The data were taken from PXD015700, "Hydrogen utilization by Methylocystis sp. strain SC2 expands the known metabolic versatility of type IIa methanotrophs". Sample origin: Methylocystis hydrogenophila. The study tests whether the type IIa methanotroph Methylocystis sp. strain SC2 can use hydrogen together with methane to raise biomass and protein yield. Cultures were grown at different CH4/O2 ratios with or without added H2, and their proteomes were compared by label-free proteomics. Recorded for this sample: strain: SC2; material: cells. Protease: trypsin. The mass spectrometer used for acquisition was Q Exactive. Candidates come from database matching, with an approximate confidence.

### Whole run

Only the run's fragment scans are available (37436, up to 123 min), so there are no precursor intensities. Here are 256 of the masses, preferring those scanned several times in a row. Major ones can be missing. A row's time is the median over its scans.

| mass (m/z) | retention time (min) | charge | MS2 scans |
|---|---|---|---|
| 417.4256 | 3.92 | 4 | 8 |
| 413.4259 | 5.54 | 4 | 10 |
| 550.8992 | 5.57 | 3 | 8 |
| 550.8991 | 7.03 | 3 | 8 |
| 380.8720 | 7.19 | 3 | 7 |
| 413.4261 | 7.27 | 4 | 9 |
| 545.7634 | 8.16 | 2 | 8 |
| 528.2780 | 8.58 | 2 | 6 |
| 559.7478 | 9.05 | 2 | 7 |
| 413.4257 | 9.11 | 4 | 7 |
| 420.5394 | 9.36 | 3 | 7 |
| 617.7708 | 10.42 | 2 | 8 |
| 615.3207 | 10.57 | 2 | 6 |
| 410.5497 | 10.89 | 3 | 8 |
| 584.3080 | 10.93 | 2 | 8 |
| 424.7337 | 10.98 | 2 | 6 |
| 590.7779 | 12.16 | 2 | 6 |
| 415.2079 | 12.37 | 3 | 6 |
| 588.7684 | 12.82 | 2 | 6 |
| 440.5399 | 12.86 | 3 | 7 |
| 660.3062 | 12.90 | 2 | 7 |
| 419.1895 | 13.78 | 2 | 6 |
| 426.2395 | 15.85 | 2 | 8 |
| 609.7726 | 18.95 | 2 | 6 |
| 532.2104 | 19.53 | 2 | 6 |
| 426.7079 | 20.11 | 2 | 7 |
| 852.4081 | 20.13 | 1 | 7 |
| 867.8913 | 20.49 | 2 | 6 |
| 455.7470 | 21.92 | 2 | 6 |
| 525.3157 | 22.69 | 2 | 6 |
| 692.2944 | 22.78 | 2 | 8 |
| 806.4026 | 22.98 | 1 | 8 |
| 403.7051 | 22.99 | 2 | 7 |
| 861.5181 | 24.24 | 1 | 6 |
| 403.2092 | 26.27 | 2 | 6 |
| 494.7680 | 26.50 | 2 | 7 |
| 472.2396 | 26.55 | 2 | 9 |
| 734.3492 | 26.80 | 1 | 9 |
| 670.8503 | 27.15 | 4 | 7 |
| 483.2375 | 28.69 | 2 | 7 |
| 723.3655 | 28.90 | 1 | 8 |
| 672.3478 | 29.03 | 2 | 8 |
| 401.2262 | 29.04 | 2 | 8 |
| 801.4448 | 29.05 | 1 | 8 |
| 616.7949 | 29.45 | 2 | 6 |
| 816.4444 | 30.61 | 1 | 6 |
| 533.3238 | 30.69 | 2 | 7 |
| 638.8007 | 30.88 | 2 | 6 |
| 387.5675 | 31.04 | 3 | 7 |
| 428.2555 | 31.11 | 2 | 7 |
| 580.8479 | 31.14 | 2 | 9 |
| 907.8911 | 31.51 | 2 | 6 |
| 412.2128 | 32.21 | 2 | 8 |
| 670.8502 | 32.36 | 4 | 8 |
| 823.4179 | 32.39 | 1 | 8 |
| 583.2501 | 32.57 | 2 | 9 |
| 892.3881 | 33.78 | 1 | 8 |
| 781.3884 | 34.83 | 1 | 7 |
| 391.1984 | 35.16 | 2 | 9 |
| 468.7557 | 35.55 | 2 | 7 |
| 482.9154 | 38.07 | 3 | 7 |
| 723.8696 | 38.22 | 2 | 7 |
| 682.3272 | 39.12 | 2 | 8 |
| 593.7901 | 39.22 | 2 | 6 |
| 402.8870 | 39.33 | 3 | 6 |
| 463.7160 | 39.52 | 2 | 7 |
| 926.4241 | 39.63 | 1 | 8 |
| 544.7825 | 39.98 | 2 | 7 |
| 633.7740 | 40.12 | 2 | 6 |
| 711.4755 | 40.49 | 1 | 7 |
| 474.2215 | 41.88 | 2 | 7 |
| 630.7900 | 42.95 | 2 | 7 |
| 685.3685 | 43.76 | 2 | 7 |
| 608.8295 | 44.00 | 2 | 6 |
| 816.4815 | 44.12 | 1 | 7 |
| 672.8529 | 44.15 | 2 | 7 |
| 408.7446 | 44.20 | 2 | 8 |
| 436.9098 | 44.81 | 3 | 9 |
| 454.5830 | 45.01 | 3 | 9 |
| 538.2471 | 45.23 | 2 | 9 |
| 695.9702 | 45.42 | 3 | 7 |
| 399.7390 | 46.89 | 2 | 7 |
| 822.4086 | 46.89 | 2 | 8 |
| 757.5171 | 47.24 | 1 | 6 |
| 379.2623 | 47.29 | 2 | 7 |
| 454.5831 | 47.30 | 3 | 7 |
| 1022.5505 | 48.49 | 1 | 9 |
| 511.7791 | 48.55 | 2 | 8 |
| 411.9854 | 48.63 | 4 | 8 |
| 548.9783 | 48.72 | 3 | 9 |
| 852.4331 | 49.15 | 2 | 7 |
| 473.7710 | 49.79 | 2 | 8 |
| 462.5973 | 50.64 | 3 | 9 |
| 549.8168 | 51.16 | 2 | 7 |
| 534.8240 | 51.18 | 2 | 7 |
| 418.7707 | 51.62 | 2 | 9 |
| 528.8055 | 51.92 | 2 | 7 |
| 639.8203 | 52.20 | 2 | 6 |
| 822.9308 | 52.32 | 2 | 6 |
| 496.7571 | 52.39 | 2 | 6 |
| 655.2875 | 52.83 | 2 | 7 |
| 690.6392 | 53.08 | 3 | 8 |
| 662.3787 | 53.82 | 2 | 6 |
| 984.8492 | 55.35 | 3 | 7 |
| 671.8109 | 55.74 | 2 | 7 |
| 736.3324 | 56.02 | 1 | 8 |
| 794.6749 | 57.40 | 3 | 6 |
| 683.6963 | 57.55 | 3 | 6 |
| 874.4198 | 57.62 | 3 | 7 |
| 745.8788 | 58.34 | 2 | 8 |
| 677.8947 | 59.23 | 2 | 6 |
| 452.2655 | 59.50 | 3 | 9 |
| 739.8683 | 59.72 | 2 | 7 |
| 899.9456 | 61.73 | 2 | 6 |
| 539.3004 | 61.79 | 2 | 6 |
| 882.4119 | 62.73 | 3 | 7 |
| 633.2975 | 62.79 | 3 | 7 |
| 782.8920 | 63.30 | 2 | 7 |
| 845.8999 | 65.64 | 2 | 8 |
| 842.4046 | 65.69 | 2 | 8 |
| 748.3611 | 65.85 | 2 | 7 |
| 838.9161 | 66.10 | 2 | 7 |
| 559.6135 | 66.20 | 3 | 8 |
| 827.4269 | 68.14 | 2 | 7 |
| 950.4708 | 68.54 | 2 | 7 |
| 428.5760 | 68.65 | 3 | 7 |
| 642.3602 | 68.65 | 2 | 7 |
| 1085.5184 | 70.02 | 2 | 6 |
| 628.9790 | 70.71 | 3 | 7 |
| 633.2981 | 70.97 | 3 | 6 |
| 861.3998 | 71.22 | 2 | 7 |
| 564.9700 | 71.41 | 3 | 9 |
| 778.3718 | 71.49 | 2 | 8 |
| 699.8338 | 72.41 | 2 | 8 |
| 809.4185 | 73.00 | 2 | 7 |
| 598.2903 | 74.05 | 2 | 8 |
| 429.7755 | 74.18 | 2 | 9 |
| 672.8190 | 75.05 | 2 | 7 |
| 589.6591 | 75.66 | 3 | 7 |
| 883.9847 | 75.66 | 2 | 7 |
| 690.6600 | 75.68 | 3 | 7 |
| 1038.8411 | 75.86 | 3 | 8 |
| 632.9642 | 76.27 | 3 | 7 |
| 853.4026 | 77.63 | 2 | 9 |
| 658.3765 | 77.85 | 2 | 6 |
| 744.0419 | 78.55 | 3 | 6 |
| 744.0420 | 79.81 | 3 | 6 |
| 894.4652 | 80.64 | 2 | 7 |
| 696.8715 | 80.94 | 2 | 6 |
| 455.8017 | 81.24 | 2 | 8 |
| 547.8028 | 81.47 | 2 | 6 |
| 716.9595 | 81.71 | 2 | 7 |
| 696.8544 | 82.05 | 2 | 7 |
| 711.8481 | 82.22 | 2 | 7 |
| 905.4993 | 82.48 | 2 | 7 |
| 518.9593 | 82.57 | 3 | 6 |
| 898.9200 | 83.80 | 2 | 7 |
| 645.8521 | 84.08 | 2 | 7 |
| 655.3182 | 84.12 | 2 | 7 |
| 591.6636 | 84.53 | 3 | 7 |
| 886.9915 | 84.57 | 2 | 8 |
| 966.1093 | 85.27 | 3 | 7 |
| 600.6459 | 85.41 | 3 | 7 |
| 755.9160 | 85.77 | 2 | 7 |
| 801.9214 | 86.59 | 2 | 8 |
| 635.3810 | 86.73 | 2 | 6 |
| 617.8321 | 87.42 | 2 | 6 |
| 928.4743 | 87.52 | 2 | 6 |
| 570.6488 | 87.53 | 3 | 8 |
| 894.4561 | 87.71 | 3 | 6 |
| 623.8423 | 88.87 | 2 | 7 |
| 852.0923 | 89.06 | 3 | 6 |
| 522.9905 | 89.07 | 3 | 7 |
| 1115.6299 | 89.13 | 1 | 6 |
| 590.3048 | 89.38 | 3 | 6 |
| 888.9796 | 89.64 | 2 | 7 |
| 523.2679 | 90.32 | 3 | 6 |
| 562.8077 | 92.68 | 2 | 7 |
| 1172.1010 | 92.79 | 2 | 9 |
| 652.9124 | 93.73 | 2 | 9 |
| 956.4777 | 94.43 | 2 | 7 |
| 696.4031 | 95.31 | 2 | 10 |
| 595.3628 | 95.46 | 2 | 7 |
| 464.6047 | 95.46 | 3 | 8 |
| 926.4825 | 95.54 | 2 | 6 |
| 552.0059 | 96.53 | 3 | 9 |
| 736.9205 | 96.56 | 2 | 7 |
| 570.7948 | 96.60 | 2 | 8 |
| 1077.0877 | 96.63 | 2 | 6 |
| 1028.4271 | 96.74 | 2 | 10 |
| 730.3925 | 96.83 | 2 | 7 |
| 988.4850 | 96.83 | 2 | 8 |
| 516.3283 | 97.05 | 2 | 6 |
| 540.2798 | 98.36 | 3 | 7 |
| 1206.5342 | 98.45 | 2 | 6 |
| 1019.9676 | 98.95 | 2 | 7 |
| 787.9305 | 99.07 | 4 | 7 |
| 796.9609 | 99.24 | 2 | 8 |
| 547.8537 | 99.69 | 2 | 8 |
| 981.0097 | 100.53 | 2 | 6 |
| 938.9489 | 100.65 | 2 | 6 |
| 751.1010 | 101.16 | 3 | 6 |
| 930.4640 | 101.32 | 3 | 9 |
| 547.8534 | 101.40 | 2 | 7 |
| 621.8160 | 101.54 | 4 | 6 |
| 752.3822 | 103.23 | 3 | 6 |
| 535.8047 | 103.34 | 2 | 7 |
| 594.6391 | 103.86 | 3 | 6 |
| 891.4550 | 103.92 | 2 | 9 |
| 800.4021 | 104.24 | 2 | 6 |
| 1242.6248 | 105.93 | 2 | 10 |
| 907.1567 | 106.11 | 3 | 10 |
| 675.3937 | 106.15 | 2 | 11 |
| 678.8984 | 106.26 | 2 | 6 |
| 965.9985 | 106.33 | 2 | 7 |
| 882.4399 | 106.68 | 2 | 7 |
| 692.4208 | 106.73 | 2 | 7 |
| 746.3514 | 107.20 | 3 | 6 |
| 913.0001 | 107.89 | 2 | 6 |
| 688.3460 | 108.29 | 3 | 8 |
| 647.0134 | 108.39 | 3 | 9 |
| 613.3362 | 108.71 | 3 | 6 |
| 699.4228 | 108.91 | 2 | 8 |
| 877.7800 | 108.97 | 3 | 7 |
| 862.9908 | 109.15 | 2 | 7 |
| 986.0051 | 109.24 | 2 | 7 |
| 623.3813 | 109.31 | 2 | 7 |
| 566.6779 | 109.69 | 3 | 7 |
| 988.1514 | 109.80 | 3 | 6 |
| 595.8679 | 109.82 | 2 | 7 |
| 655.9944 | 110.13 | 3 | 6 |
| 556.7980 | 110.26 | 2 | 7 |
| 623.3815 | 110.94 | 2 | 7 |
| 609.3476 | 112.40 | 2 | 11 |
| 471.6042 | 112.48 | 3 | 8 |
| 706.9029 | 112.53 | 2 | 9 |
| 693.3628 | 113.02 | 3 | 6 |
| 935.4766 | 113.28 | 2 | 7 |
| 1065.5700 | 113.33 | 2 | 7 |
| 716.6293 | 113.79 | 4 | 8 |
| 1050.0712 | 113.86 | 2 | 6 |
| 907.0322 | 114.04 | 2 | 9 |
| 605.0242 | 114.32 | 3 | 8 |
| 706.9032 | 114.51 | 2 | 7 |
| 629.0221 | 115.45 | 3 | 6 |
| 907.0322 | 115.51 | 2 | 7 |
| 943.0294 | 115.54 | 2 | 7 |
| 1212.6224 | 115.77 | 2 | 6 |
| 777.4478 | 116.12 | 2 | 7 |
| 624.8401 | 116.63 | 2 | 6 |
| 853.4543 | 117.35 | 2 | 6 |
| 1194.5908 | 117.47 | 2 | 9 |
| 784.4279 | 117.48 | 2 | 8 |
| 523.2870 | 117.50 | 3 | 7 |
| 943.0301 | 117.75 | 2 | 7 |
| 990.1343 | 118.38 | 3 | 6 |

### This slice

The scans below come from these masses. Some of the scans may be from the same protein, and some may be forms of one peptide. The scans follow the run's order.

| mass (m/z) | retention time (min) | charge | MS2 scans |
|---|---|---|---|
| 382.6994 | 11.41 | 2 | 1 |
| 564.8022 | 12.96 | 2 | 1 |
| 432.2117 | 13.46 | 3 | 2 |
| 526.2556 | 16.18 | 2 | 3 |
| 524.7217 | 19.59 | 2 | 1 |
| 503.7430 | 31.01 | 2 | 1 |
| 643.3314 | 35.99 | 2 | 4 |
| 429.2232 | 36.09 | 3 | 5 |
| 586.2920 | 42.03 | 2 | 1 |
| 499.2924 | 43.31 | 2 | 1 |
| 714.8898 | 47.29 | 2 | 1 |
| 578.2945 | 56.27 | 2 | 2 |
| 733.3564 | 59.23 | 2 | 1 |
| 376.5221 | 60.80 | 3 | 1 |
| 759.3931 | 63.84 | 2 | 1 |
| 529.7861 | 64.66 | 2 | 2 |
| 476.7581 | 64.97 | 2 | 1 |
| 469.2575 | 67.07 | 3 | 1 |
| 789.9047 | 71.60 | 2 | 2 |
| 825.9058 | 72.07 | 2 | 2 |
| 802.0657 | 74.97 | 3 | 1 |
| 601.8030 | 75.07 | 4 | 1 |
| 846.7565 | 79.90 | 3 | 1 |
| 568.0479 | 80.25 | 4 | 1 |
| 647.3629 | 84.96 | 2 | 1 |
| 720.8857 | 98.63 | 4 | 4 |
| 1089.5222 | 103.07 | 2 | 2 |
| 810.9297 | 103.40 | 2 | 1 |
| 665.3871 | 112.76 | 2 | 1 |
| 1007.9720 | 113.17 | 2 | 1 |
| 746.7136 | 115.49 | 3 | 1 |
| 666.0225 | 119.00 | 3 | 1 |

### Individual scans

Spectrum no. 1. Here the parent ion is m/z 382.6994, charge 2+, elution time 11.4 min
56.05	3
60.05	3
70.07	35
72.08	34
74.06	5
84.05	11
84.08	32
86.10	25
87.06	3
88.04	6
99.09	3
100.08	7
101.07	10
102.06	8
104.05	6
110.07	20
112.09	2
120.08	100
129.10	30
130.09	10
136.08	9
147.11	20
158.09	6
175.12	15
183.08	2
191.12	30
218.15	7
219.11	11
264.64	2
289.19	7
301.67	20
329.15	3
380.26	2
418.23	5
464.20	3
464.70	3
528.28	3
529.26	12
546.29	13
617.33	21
Peaks accounted for:
147.11: y1
218.15: y2
289.19: y3
418.23: y4
546.29: y5
617.33: y6
219.11: b2
129.10: y1-18
130.09: y1-17
528.28: y5-18
529.26: y5-17
264.64: y5-18(2+)
191.12: a2
84.05: E-18 immonium
84.08: K-17 immonium
101.07: Q immonium
102.06: E immonium
120.08: F immonium
Best match: FAQEAAK
How sure: 0.99

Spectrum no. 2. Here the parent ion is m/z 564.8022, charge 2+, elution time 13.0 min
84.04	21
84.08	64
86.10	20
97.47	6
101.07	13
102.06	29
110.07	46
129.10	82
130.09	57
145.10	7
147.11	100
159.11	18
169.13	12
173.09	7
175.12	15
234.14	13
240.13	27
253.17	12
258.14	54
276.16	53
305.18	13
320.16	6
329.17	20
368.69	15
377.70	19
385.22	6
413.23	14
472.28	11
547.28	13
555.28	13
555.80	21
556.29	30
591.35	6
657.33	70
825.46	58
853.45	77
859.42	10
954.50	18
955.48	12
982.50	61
Peaks accounted for: nothing assigned
Best match: no reliable match

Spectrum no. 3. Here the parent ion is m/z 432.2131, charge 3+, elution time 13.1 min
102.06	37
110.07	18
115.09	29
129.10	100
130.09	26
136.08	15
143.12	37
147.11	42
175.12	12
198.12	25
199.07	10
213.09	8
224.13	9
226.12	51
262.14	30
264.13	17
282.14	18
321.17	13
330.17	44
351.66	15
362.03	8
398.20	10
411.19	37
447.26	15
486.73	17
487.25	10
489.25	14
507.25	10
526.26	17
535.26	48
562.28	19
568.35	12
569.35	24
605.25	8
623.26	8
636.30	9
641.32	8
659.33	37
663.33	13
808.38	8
Peaks accounted for:
147.11: y1
262.14: y2
447.26: y4
224.13: y4(2+)
562.28: y5
659.33: y6
330.17: y6(2+)
486.73: y9(2+)
535.26: y10(2+)
226.12: b2
507.25: b5
636.30: b6
129.10: y1-18
130.09: y1-17
641.32: y6-18
321.17: y6-18(2+)
526.26: y10-18(2+)
489.25: b5-18
198.12: a2
213.09: PD internal
264.13: PPS-18 internal
282.14: PPS internal
398.20: PDGK internal
411.19: PPSE internal
623.26: PPSEPD internal
102.06: E immonium
Best match: PQPPSEPDGKDK
How sure: 0.99

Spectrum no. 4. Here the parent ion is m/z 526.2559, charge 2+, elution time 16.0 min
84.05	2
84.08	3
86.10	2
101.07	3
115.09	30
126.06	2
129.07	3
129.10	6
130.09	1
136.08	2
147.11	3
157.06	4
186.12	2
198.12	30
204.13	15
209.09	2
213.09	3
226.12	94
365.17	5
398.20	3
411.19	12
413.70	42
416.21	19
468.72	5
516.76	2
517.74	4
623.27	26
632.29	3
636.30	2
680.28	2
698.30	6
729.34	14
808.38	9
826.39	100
Relative to scan 3, the neutral mass is about 243.12 Da lighter. The peaks in common include that scan's b2, b6 and y1. Moved by the same mass, divided by the ion's charge: that scan's y4 to 204.13 (y2 here), y6 to 416.21 (y4 here), y9(2+) to 365.17 (y7(2+) here), y10(2+) to 413.70 (y8(2+) here).
Peaks accounted for:
147.11: y1
204.13: y2
416.21: y4
632.29: y6
729.34: y7
365.17: y7(2+)
826.39: y8
413.70: y8(2+)
226.12: b2
636.30: b6
129.10: y1-18
130.09: y1-17
186.12: y2-18
398.20: y4-18
808.38: y8-18
468.72: y9-18(2+)
209.09: b2-17
198.12: a2
517.74: prec-17(2+)
213.09: PD internal
411.19: PPSE internal
623.27: PPSEPD internal
84.05: E-18 immonium
84.08: K-17 immonium
101.07: Q immonium
Best match: PQPPSEPDGK
How sure: 0.99

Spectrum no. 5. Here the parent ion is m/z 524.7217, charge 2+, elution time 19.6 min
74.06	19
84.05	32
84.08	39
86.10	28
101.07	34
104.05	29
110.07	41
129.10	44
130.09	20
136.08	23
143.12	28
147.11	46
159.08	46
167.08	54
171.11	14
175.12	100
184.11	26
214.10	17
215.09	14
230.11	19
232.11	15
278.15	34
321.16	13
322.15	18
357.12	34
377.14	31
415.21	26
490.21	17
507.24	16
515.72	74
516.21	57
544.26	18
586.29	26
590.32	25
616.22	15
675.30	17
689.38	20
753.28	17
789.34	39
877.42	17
Peaks accounted for:
147.11: y1
278.15: y2
415.21: y3
544.26: y4
675.30: y5
789.34: y6
129.10: y1-18
130.09: y1-17
357.12: b3-17
616.22: b5-18
753.28: b6-18
377.14: b6-18(2+)
101.07: a1
232.11: a2
515.72: prec-18(2+)
516.21: prec-17(2+)
84.05: E-18 immonium
84.08: K-17 immonium
104.05: M immonium
110.07: H immonium
Best match: QMNMEHMK
How sure: 0.99

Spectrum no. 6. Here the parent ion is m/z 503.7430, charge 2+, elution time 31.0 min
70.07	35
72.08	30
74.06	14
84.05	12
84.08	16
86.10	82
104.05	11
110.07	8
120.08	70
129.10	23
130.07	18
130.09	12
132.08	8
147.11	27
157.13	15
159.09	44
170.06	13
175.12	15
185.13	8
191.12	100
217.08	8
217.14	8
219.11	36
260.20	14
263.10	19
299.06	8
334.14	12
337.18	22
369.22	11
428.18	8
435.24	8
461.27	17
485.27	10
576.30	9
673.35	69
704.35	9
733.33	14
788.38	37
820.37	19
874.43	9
Peaks accounted for:
147.11: y1
461.27: y5
576.30: y6
673.35: y7
337.18: y7(2+)
788.38: y8
219.11: b2
334.14: b3
129.10: y1-18
130.09: y1-17
191.12: a2
263.10: FD internal
428.18: PDSGA internal
70.07: P immonium
72.08: V immonium
84.08: K-17 immonium
120.08: F immonium
Best match: AFDPDSGAVK
How sure: 0.98

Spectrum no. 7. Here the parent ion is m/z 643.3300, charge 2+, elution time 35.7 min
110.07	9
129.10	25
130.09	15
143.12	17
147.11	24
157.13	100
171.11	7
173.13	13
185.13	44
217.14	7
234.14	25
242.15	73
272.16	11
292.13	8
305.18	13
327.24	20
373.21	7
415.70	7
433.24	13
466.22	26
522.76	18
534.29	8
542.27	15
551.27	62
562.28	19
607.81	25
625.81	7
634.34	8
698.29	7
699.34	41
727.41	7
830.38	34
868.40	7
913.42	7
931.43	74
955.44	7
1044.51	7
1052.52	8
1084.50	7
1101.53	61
Peaks accounted for:
147.11: y1
234.14: y2
305.18: y3
433.24: y4
562.28: y5
699.34: y6
830.38: y7
415.70: y7(2+)
931.43: y8
466.22: y8(2+)
1044.51: y9
522.76: y9(2+)
1101.53: y10
551.27: y10(2+)
607.81: y11(2+)
185.13: b2
242.15: b3
1052.52: b10
129.10: y1-18
130.09: y1-17
913.42: y8-18
1084.50: y10-17
542.27: y10-18(2+)
157.13: a2
143.12: LG-28 internal
171.11: LG internal
272.16: GLT internal
110.07: H immonium
Best match: ALGLTMHEQASK
How sure: 0.99

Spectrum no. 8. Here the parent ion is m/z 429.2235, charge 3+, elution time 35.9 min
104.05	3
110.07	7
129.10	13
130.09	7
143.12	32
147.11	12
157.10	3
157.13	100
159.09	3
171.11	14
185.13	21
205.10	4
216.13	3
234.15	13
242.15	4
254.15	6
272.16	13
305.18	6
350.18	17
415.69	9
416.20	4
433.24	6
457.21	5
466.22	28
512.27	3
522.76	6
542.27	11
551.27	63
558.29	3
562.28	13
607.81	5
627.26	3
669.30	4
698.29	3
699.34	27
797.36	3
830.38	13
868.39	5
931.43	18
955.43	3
The same neutral mass as scan 7, in a different charge state and at about the same time. The peaks in common include that scan's y6, y7, y7(2+), y8, y8(2+), y9(2+), y10(2+) and y11(2+).
Peaks accounted for:
147.11: y1
234.15: y2
305.18: y3
433.24: y4
562.28: y5
699.34: y6
350.18: y6(2+)
830.38: y7
415.69: y7(2+)
931.43: y8
466.22: y8(2+)
522.76: y9(2+)
551.27: y10(2+)
607.81: y11(2+)
185.13: b2
242.15: b3
129.10: y1-18
130.09: y1-17
216.13: y2-18
457.21: y8-18(2+)
542.27: y10-18(2+)
157.13: a2
143.12: LG-28 internal
171.11: LG internal
254.15: GLT-18 internal
272.16: GLT internal
104.05: M immonium
110.07: H immonium
Best match: ALGLTMHEQASK
How sure: 0.99

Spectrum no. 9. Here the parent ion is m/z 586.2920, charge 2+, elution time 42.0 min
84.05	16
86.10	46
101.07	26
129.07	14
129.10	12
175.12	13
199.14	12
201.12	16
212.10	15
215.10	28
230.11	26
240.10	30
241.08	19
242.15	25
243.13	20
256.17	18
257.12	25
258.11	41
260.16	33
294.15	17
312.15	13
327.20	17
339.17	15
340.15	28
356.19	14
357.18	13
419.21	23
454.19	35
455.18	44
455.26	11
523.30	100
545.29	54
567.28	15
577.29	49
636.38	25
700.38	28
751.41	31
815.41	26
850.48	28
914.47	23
Peaks accounted for:
175.12: y1
419.21: y3
294.15: y5(2+)
700.38: y6
815.41: y7
914.47: y8
258.11: b2
357.18: b3
523.30: y5-64
636.38: y6-64
751.41: y7-64
850.48: y8-64
240.10: b2-18
241.08: b2-17
339.17: b3-18
340.15: b3-17
454.19: b4-18
455.18: b4-17
567.28: b5-18
101.07: a1
230.11: a2
577.29: prec-18(2+)
215.10: VD internal
84.05: E-18 immonium
86.10: L/I immonium
Best match: QEVDLPAPM[Oxidation]R
How sure: 0.99

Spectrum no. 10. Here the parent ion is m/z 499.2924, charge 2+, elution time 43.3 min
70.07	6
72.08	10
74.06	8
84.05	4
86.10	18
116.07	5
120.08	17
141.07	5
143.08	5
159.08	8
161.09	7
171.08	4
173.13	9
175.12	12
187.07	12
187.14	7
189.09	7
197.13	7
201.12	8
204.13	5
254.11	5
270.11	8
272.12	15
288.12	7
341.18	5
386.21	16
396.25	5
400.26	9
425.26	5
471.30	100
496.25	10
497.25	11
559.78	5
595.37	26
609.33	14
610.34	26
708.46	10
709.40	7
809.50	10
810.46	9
Peaks accounted for:
175.12: y1
425.26: y3
595.37: y5
708.46: y6
809.50: y7
189.09: b2
396.25: y7-18(2+)
171.08: b2-18
272.12: b3-18
161.09: a2
74.06: T immonium
86.10: L/I immonium
Best match: STTLGLLHR
How sure: 0.99

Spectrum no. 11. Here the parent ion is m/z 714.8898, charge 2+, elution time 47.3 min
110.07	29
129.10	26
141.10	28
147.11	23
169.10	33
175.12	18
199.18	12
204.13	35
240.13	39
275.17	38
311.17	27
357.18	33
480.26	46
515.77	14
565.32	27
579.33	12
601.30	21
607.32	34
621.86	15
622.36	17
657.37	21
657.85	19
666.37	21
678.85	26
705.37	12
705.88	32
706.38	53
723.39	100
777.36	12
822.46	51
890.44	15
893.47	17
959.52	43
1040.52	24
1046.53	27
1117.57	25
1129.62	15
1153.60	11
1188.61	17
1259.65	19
Peaks accounted for:
147.11: y1
204.13: y2
275.17: y3
622.36: y6
893.47: y9
515.77: y10(2+)
601.30: y12(2+)
1040.52: b10
1153.60: b11
129.10: y1-18
199.18: a2
705.37: prec-18(2+)
705.88: prec-17(2+)
110.07: H immonium
706.38: prec-17(2+)+i
Best match: ILGNHGVDYAIAGK with an M+1 precursor
How sure: 0.99

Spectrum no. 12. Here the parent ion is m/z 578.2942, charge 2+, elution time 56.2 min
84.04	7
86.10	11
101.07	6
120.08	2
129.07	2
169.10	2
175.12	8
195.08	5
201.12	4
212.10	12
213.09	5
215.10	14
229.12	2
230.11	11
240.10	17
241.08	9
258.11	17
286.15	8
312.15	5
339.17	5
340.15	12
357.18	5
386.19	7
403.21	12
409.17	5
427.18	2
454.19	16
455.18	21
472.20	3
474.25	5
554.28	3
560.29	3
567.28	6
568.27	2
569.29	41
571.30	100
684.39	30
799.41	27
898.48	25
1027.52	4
Relative to scan 9, this peptide measures about 16.00 Da lighter. Recurring here: scan 9's b2, b3 and y1. Shifted by that mass, divided by the ion's charge: that scan's y3 to 403.21, y5(2+) to 286.15, y6 to 684.39, y7 to 799.41, y8 to 898.48.
Peaks accounted for:
175.12: y1
403.21: y3
474.25: y4
571.30: y5
286.15: y5(2+)
684.39: y6
799.41: y7
898.48: y8
1027.52: y9
258.11: b2
357.18: b3
472.20: b4
386.19: y3-17
554.28: y5-17
240.10: b2-18
241.08: b2-17
339.17: b3-18
340.15: b3-17
454.19: b4-18
455.18: b4-17
567.28: b5-18
101.07: a1
230.11: a2
569.29: prec-18(2+)
169.10: PA internal
201.12: EV-28 internal
215.10: VD internal
229.12: EV internal
84.04: E-18 immonium
86.10: L/I immonium
Best match: QEVDLPAPMR
How sure: 0.99

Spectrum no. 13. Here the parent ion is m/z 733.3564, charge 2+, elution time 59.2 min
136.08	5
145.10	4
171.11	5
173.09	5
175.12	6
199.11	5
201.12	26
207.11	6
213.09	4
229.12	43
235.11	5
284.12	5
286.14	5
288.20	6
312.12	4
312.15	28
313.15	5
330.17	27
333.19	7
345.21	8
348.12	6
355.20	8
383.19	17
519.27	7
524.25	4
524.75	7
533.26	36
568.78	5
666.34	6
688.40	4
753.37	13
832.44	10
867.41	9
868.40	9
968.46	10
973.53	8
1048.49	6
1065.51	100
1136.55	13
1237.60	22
Peaks accounted for:
175.12: y1
333.19: y3
519.27: y4
666.34: y5
753.37: y6
867.41: y7
968.46: y8
1065.51: y9
533.26: y9(2+)
1136.55: y10
568.78: y10(2+)
1237.60: y11
229.12: b2
330.17: b3
1048.49: y9-17
524.25: y9-18(2+)
524.75: y9-17(2+)
312.15: b3-18
383.19: b4-18
201.12: a2
145.10: TA-28 internal
171.11: PT-28 internal
173.09: TA internal
199.11: PT internal
207.11: SF-28 internal
235.11: SF internal
313.15: PTN internal
Best match: VETAPTNSFWGTR
How sure: 0.99

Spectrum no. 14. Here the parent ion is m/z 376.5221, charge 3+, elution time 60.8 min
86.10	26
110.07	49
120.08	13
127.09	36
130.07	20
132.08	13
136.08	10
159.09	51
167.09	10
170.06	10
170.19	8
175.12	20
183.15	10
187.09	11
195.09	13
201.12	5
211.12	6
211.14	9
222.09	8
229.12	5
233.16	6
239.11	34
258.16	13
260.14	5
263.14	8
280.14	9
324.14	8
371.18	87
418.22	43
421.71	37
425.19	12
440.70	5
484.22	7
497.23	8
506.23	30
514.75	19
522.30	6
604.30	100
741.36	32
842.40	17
Peaks accounted for:
175.12: y1
418.22: y3
604.30: y4
741.36: y5
371.18: y5(2+)
842.40: y6
421.71: y6(2+)
514.75: y7(2+)
506.23: y7-17(2+)
258.16: a2
211.12: TH-28 internal
239.11: TH internal
324.14: HW internal
425.19: WTH internal
110.07: H immonium
159.09: W immonium
Best match: VWTHWGWR
How sure: 0.99

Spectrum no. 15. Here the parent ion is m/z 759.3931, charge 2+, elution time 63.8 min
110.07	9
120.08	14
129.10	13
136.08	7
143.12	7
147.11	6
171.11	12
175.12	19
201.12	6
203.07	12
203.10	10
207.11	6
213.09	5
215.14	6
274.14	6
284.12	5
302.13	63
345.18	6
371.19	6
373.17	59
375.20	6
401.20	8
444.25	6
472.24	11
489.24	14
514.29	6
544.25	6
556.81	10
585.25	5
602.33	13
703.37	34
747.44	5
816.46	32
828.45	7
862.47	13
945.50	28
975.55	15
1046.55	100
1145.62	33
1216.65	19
Peaks accounted for:
175.12: y1
375.20: y3
489.24: y4
602.33: y5
703.37: y6
816.46: y7
945.50: y8
1046.55: y9
1145.62: y10
1216.65: y11
203.07: b2
302.13: b3
373.17: b4
472.24: b5
284.12: b3-18
274.14: a3
345.18: a4
444.25: a5
143.12: VA-28 internal
171.11: VA internal
201.12: VT internal
215.14: LT internal
401.20: AVTE internal
Best match: SDVAVTELTINAER
How sure: 0.99

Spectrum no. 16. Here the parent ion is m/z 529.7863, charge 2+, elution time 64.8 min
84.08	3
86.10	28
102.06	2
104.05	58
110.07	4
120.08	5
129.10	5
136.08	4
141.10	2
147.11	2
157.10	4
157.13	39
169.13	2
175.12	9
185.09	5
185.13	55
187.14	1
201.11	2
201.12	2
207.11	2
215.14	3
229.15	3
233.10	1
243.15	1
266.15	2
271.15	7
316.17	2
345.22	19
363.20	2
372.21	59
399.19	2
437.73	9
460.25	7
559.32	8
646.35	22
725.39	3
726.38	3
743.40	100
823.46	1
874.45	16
Peaks accounted for:
175.12: y1
345.22: y3
460.25: y4
559.32: y5
646.35: y6
743.40: y7
372.21: y7(2+)
874.45: y8
437.73: y8(2+)
185.13: b2
316.17: b3
725.39: y7-18
726.38: y7-17
363.20: y7-18(2+)
157.13: a2
157.10: PS-28 internal
185.09: PS internal
399.19: PSVD internal
86.10: L/I immonium
104.05: M immonium
Best match: ALMPSVDGLR
How sure: 0.90
Other possibilities: AIMPSVDGLR - 0.05
Mass alone cannot separate the I and L versions.

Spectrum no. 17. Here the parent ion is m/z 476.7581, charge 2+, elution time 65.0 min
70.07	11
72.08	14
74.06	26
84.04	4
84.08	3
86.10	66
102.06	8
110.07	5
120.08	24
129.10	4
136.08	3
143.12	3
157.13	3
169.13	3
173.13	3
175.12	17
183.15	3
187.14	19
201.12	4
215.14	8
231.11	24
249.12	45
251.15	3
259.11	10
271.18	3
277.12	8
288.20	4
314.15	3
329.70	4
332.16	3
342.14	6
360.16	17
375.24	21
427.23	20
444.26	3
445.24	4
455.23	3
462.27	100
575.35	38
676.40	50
Peaks accounted for:
175.12: y1
288.20: y2
375.24: y3
462.27: y4
575.35: y5
676.40: y6
277.12: b2
271.18: y2-17
444.26: y4-18
445.24: y4-17
329.70: y6-18(2+)
259.11: b2-18
360.16: b3-18
102.06: a1
249.12: a2
173.13: LS-28 internal
187.14: TL-28 internal
201.12: LS internal
215.14: TL internal
74.06: T immonium
84.04: E-18 immonium
86.10: L/I immonium
120.08: F immonium
Best match: EFTLSSLR
How sure: 0.99

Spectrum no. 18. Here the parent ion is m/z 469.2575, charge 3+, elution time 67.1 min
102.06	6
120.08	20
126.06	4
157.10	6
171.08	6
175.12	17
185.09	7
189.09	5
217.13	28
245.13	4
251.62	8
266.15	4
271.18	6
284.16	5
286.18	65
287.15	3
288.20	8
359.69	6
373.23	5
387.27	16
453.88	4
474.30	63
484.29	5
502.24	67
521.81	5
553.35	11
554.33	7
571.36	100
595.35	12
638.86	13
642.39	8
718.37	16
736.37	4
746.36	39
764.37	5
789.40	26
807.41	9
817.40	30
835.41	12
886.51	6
Peaks accounted for:
175.12: y1
288.20: y2
387.27: y3
474.30: y4
571.36: y5
286.18: y5(2+)
642.39: y6
886.51: y8
521.81: y9(2+)
595.35: y10(2+)
638.86: y11(2+)
764.37: b6
835.41: b7
271.18: y2-17
553.35: y5-18
554.33: y5-17
502.24: b4-18
251.62: b4-18(2+)
746.36: b6-18
817.40: b7-18
102.06: a1
189.09: a2
807.41: a7
157.10: PS-28 internal
185.09: PS internal
217.13: PF-28 internal
245.13: PF internal
266.15: PSV-18 internal
284.16: PSV internal
120.08: F immonium
Best match: ESFRPFAPSVLR
How sure: 0.99

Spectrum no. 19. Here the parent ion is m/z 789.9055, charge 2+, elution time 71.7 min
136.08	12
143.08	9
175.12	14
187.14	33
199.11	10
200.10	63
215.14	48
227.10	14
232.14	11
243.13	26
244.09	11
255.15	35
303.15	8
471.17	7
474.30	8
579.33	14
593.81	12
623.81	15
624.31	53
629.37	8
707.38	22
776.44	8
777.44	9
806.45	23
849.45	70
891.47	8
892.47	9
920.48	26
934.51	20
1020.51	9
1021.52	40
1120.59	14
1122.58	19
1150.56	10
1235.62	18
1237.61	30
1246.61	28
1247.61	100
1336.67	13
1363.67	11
Peaks accounted for:
175.12: y1
474.30: y4
849.45: y7
920.48: y8
1021.52: y9
1122.58: y10
1237.61: y11
1336.67: y12
243.13: b2
215.14: a2
136.08: Y immonium
Best match: EIVDTTAPYDLVSR
How sure: 0.99
Likely also present: AAGMPEEDFAQVVGR, 2+, precursor 788.87. Ions: b2 143.08, b3 200.10, y2 232.14, y6 629.37, y7 776.44, y8 891.47, y9 1020.51, y11 1246.61

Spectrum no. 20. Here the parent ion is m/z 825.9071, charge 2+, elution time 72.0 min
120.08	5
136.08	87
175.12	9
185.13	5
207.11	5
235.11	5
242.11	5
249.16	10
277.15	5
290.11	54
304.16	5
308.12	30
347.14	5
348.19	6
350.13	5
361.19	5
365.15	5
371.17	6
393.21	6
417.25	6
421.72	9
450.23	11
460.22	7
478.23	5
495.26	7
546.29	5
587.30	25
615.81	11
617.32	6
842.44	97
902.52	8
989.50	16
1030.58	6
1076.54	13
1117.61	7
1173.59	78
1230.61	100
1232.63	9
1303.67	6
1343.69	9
Peaks accounted for:
175.12: y1
304.16: y2
417.25: y3
546.29: y4
617.32: y5
842.44: y7
421.72: y7(2+)
989.50: y8
495.26: y8(2+)
1076.54: y9
1173.59: y10
587.30: y10(2+)
1230.61: y11
615.81: y11(2+)
1343.69: y12
308.12: b3
478.23: b5
290.11: b3-18
460.22: b5-18
450.23: a5
207.11: SF-28 internal
235.11: SF internal
242.11: GPS internal
249.16: YL-28 internal
277.15: YL internal
120.08: F immonium
136.08: Y immonium
Best match: GSYLGPSFPQAEIER
How sure: 0.99

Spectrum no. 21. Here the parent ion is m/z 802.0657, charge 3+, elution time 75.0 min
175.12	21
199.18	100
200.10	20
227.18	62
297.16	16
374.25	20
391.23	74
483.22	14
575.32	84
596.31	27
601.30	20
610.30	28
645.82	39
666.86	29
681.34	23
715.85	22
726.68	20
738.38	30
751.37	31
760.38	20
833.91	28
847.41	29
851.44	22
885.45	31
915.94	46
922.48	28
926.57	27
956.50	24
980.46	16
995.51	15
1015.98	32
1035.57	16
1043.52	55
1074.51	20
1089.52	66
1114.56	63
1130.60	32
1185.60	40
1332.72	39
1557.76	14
Peaks accounted for:
391.23: y3
575.32: y5
738.38: y6
885.45: y7
956.50: y8
1043.52: y9
1114.56: y10
1185.60: y11
847.41: y15(2+)
915.94: y16(2+)
980.46: y17(2+)
1015.98: y18(2+)
1089.52: y19(2+)
726.68: y19(3+)
227.18: b2
374.25: b3
995.51: b8
610.30: b10(2+)
645.82: b11(2+)
681.34: b12(2+)
760.38: b14(2+)
833.91: b15(2+)
601.30: b10-18(2+)
715.85: b13-18(2+)
751.37: b14-18(2+)
199.18: a2
Best match: LLFAEHHFSHAASAFYPSPFK
How sure: 0.99

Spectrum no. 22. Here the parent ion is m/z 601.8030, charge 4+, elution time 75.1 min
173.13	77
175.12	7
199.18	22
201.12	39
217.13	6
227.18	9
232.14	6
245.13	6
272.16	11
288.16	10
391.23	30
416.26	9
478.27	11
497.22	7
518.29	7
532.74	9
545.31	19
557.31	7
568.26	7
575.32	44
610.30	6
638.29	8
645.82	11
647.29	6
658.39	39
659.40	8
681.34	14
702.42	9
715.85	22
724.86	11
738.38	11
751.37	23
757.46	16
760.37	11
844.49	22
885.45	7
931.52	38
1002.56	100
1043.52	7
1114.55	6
Same neutral mass as scan 21, at another charge and at about the same time. The peaks in common include scan 21's b12(2+), b14(2+), y3, y5, y6, y7, y9 and y10.
Peaks accounted for:
391.23: y3
478.27: y4
575.32: y5
288.16: y5(2+)
738.38: y6
885.45: y7
1043.52: y9
1114.55: y10
227.18: b2
610.30: b10(2+)
645.82: b11(2+)
681.34: b12(2+)
724.86: b13(2+)
760.37: b14(2+)
557.31: y5-18
715.85: b13-18(2+)
751.37: b14-18(2+)
199.18: a2
Best match: LLFAEHHFSHAASAFYPSPFK
How sure: 0.99
Likely also present: TVASSVIEAIGR, 2+, precursor 601.84. Ions: y1 175.12, b2 201.12, y2 232.14, b3 272.16, y4 416.26, y5 545.31, y6 658.39, y7 757.46, y8 844.49, y9 931.52, y10 1002.56

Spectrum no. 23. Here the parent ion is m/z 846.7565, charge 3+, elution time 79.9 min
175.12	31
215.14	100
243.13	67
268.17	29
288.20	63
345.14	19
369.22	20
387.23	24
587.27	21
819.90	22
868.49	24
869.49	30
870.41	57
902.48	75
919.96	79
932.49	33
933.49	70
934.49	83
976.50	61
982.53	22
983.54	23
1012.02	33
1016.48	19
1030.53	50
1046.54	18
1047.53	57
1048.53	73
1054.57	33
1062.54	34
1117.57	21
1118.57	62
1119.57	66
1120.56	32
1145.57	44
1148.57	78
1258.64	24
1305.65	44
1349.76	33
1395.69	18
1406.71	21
Peaks accounted for:
175.12: y1
288.20: y2
902.48: y8
1030.53: y10
1145.57: y11
1258.64: y12
819.90: y16(2+)
919.96: y18(2+)
976.50: y19(2+)
1012.02: y20(2+)
1062.54: y21(2+)
1148.57: y23(2+)
243.13: b2
587.27: b6
215.14: a2
268.17: APV internal
345.14: GDTA internal
Best match: LEGDTAIVTGADHLDGAPVMATDLR
How sure: 0.99

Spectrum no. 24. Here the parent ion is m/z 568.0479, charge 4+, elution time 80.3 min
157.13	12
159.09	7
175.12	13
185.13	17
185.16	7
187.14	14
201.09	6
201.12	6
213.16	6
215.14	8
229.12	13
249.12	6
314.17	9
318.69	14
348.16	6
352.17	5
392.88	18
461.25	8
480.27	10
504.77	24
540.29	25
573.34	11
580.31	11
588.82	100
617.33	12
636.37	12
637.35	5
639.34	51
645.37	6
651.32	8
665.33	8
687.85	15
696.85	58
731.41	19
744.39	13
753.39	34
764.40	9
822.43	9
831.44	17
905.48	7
Peaks accounted for:
175.12: y1
480.27: y4
636.37: y5
318.69: y5(2+)
822.43: y7
504.77: y9(2+)
540.29: y10(2+)
588.82: y11(2+)
392.88: y11(3+)
639.34: y12(2+)
696.85: y13(2+)
753.39: y14(2+)
831.44: y16(2+)
185.13: b2
314.17: b3
665.33: b6
764.40: b7
580.31: y11-17(2+)
687.85: y13-18(2+)
744.39: y14-18(2+)
157.13: a2
185.16: VL-28 internal
201.09: AE internal
201.12: LD-28 internal
213.16: VL internal
229.12: LD internal
348.16: AEF internal
352.17: FFG internal
Best match: IAEFFGVLDTPASVADRPHAR
How sure: 0.50
Other possibilities: IAEFFGVIDTPASVADRPHAR - 0.50
Mass alone cannot separate the I and L versions.

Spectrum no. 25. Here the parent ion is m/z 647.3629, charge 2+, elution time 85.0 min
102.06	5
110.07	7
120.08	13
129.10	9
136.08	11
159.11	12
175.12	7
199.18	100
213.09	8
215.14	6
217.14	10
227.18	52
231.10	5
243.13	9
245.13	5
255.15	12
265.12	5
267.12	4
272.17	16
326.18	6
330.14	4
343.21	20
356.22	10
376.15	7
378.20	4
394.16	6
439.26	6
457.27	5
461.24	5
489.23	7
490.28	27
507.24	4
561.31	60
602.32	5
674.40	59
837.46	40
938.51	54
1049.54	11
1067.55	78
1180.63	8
Peaks accounted for:
175.12: y1
272.17: y2
343.21: y3
490.28: y4
561.31: y5
674.40: y6
837.46: y7
938.51: y8
1067.55: y9
1180.63: y10
227.18: b2
356.22: b3
457.27: b4
255.15: y2-17
461.24: y8-17(2+)
1049.54: y9-18
439.26: b4-18
602.32: b5-18
199.18: a2
213.09: ET-18 internal
215.14: LE-28 internal
231.10: ET internal
243.13: LE internal
265.12: TY internal
376.15: ETY-18 internal
378.20: TYI internal
394.16: ETY internal
507.24: LETY internal
102.06: E immonium
120.08: F immonium
136.08: Y immonium
Best match: LLETYIAFAPR
How sure: 0.99

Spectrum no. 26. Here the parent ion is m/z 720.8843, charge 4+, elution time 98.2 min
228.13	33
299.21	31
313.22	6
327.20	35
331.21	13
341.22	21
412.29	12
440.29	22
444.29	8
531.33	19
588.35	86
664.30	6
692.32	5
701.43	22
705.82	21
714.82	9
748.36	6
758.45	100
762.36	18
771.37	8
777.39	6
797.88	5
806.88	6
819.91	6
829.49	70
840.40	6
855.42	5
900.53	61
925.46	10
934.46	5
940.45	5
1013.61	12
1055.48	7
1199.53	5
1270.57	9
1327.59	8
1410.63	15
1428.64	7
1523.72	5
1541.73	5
Peaks accounted for: nothing assigned
Best match: unknown

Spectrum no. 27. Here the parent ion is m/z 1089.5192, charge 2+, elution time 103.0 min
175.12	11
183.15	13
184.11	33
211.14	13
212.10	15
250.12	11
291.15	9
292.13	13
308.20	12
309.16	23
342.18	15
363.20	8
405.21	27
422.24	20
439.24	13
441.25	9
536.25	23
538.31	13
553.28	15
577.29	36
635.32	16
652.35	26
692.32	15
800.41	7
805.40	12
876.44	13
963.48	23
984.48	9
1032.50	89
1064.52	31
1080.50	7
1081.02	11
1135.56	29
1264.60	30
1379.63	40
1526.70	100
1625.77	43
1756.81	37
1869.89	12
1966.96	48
Peaks accounted for:
175.12: y1
405.21: y3
577.29: y5
692.32: y6
805.40: y7
876.44: y8
963.48: y9
1064.52: y10
1135.56: y11
1264.60: y12
1379.63: y13
1526.70: y14
1625.77: y15
1756.81: y16
1869.89: y17
1966.96: y18
1032.50: y19(2+)
212.10: b2
309.16: b3
422.24: b4
553.28: b5
652.35: b6
291.15: b3-18
292.13: b3-17
536.25: b5-17
635.32: b6-17
184.11: a2
1081.02: prec-17(2+)
183.15: PI-28 internal
211.14: PI internal
308.20: PPI internal
342.18: PIM internal
439.24: PPIM internal
441.25: PIMV internal
538.31: PPIMV internal
Best match: NPPIMVFDEATSALDATTER
How sure: 0.99

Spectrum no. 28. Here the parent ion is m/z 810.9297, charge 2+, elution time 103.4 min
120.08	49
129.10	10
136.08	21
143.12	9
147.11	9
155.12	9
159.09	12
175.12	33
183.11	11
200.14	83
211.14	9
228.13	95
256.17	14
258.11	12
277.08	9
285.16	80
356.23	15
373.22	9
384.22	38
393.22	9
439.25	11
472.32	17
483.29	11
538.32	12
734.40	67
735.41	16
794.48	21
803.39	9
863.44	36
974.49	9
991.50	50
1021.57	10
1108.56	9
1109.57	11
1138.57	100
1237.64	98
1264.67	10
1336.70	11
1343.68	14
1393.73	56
Peaks accounted for:
175.12: y1
393.22: y3
734.40: y6
863.44: y7
991.50: y8
1138.57: y9
1237.64: y10
1336.70: y11
1393.73: y12
228.13: b2
285.16: b3
384.22: b4
483.29: b5
200.14: a2
356.23: a4
256.17: GVV internal
258.11: QE internal
120.08: F immonium
Best match: NIGVVFQEPMLFAR
How sure: 0.99

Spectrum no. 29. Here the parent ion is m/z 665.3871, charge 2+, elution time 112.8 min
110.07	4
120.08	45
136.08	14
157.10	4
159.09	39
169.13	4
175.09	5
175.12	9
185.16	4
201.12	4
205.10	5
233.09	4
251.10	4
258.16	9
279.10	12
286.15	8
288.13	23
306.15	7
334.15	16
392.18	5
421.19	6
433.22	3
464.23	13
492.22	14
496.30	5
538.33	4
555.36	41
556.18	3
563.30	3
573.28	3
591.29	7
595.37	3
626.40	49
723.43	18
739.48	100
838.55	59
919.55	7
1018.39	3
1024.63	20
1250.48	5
Peaks accounted for:
175.12: y1
555.36: y5
626.40: y6
739.48: y7
838.55: y8
1024.63: y9
492.22: b4
591.29: b5
538.33: y5-17
288.13: b3-18
573.28: b5-18
464.23: a4
563.30: a5
258.16: WV-28 internal
286.15: WV internal
334.15: FW internal
421.19: SFW internal
433.22: FWV internal
120.08: F immonium
159.09: W immonium
Best match: ASFWVLAPLVAR
How sure: 0.99
Likely also present: YDLVTMFDSLHDMGDPVGAVAHIR, 4+, precursor 665.57. Ions: b2 279.10, b3 392.18, y4 496.30, y5 595.37, y7 723.43, y9 919.55

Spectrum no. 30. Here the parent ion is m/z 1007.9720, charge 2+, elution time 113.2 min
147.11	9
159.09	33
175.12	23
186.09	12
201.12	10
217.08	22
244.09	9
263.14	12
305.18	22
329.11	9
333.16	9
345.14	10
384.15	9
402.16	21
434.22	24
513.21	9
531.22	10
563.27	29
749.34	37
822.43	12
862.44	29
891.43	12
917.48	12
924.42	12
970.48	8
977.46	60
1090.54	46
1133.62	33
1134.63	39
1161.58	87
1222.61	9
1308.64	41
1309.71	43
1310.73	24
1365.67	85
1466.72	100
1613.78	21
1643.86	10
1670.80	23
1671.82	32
Peaks accounted for:
147.11: y1
305.18: y3
434.22: y4
563.27: y5
749.34: y6
862.44: y7
977.46: y8
1090.54: y9
1161.58: y10
1308.64: y11
1365.67: y12
1466.72: y13
1613.78: y14
1670.80: y15
217.08: b2
345.14: b3
402.16: b4
201.12: y2-17
891.43: y16-17(2+)
384.15: b4-18
531.22: b5-18
186.09: QG internal
244.09: DQ internal
333.16: QGF internal
159.09: W immonium
1671.82: y15+i
Best match: TDQGFTGFAIDLWEESAK
How sure: 0.99

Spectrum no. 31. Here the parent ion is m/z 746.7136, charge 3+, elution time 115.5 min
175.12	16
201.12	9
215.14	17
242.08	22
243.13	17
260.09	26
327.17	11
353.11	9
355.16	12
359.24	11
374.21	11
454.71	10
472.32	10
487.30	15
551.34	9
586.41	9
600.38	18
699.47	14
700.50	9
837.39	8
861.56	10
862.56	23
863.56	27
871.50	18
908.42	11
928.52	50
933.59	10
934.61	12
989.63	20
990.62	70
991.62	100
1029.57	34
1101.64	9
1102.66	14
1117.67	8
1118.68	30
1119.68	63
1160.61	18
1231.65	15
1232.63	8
Peaks accounted for:
175.12: y1
374.21: y4
487.30: y5
600.38: y6
871.50: y9
928.52: y10
1029.57: y11
1160.61: y12
1231.65: y13
243.13: b2
837.39: b8
908.42: b9
215.14: a2
Best match: IEAGTYAMAVAMTGGDVLLAGAR
How sure: 0.99

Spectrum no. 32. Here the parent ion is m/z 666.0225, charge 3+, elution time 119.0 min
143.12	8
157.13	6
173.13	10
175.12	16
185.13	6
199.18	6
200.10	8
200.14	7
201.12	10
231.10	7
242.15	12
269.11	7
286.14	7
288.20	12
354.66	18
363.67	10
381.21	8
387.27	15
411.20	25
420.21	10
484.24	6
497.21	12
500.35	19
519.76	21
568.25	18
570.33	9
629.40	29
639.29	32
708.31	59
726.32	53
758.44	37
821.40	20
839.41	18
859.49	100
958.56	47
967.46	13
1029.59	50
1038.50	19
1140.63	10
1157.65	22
Peaks accounted for:
175.12: y1
288.20: y2
387.27: y3
500.35: y4
629.40: y5
758.44: y6
859.49: y7
958.56: y8
1029.59: y9
1157.65: y10
269.11: b2
497.21: b4
568.25: b5
639.29: b6
726.32: b7
363.67: b7(2+)
839.41: b8
420.21: b8(2+)
967.46: b9
484.24: b9(2+)
1038.50: b10
519.76: b10(2+)
1140.63: y10-17
570.33: y10-18(2+)
708.31: b7-18
354.66: b7-18(2+)
821.40: b8-18
411.20: b8-18(2+)
157.13: IA-28 internal
173.13: SI-28 internal
185.13: IA internal
200.10: QA internal
201.12: SI internal
231.10: TE internal
242.15: IQ internal
Best match: HMDIAASIQAVTEEIVLR
How sure: 0.50
Other possibilities: HMDLAASIQAVTEEIVLR - 0.50
Mass alone cannot separate the I and L versions.

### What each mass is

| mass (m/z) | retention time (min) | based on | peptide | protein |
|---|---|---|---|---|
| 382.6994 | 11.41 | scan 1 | FAQEAAK | Cytochrome c (A0ABX6EK95) |
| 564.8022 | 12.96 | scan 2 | not assigned | - |
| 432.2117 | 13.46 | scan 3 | PQPPSEPDGKDK | Cytochrome c (A0ABX6EHT8) |
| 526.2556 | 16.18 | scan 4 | PQPPSEPDGK | Cytochrome c (A0ABX6EHT8) |
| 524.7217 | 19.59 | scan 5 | QMNMEHMK | Cytochrome c (A0ABX6EK95) |
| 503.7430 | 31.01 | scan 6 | AFDPDSGAVK | Glucan ABC transporter ATP-binding protein/ permease (A0ABX6EIE7) |
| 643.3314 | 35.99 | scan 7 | ALGLTMHEQASK | Cytochrome c (A0ABX6EK95) |
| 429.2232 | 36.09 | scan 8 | ALGLTMHEQASK | Cytochrome c (A0ABX6EK95) |
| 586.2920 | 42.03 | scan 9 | QEVDLPAPM[Oxidation]R | Cytochrome c (A0ABX6EK95) |
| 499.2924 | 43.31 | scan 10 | STTLGLLHR | Glucan ABC transporter ATP-binding protein/ permease (A0ABX6EIE7) |
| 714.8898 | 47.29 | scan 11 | ILGNHGVDYAIAGK with an M+1 precursor | murA |
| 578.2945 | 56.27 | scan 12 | QEVDLPAPMR | Cytochrome c (A0ABX6EK95) |
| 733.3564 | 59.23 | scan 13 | VETAPTNSFWGTR | VOC family protein (A0A3G8M3Q7) |
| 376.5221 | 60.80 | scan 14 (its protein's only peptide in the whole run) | VWTHWGWR | Sulfur globule protein (A0ABX6EGL0) (rests on one peptide) |
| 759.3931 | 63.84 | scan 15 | SDVAVTELTINAER | Transporter substrate-binding domain-containing protein (A0ABX6EKA0) |
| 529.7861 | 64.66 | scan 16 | ALMPSVDGLR | VOC family protein (A0A3G8M3Q7) |
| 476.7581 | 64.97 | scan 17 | EFTLSSLR | Glucan ABC transporter ATP-binding protein/ permease (A0ABX6EIE7) |
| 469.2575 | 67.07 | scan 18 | ESFRPFAPSVLR | Carbamoyltransferase (A0ABX6EJJ1) |
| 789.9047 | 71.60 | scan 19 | EIVDTTAPYDLVSR | murA |
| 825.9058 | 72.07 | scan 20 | GSYLGPSFPQAEIER | Carbamoyltransferase (A0ABX6EJJ1) |
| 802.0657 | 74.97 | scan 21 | LLFAEHHFSHAASAFYPSPFK | Carbamoyltransferase (A0ABX6EJJ1) |
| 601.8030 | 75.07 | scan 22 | LLFAEHHFSHAASAFYPSPFK | Carbamoyltransferase (A0ABX6EJJ1) |
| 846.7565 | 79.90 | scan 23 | LEGDTAIVTGADHLDGAPVMATDLR | murA |
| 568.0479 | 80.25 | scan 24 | IAEFFGVLDTPASVADRPHAR (I or L uncertain) | Glucan ABC transporter ATP-binding protein/ permease (A0ABX6EIE7) |
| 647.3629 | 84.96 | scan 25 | LLETYIAFAPR | Carbamoyltransferase (A0ABX6EJJ1) |
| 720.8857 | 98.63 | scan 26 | not assigned | - |
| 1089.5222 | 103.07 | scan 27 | NPPIMVFDEATSALDATTER | Glucan ABC transporter ATP-binding protein/ permease (A0ABX6EIE7) |
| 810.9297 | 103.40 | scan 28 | NIGVVFQEPMLFAR | Glucan ABC transporter ATP-binding protein/ permease (A0ABX6EIE7) |
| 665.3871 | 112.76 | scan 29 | ASFWVLAPLVAR | murA |
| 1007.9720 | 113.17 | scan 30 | TDQGFTGFAIDLWEESAK | Transporter substrate-binding domain-containing protein (A0ABX6EKA0) |
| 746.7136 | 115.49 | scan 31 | IEAGTYAMAVAMTGGDVLLAGAR | murA |
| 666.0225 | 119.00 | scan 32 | HMDIAASIQAVTEEIVLR (I or L uncertain) | Carbamoyltransferase (A0ABX6EJJ1) |

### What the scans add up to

- Scans 1, 5, 7, 8, 9 and 12: 4 peptides of Cytochrome c (F7D13_09785, A0ABX6EK95, Methylocystis rosea). These scans cover residues 34-41, 51-60 and 133-151 of its 182 residues.
- Scans 3 and 4: 2 peptides of Cytochrome c (F7D13_09810, A0ABX6EHT8, Methylocystis rosea). These scans cover residues 108-119 of its 125 residues.
- Scans 6, 10, 17, 24, 27 and 28: 6 peptides of Glucan ABC transporter ATP-binding protein/ permease (F7D13_11255, A0ABX6EIE7, Methylocystis rosea). These scans cover residues 315-335, 384-402, 410-417, 419-432 and 498-517 of its 604 residues.
- Scans 11, 19, 23, 29 and 31: 5 peptides of UDP-N-acetylglucosamine 1-carboxyvinyltransferase (murA, A0ABX6EJA8, Methylocystis rosea). These scans cover residues 56-69, 87-100, 103-114, 244-266 and 358-382 of its 431 residues.
- Scans 13 and 16: 2 peptides of VOC family protein (EHO51_07545, A0A3G8M3Q7, Methylocystis rosea). These scans cover residues 34-43 and 105-117 of its 137 residues.
- Scans 15 and 30: 2 peptides of Transporter substrate-binding domain-containing protein (F7D13_07200, A0ABX6EKA0, Methylocystis rosea). These scans cover residues 50-67 and 93-106 of its 370 residues.
- Scans 18, 20, 21, 22, 25 and 32: 5 peptides of Carbamoyltransferase (F7D13_08330, A0ABX6EJJ1, Methylocystis rosea). These scans cover residues 76-86, 126-146, 273-290, 368-382 and 453-464 of its 611 residues.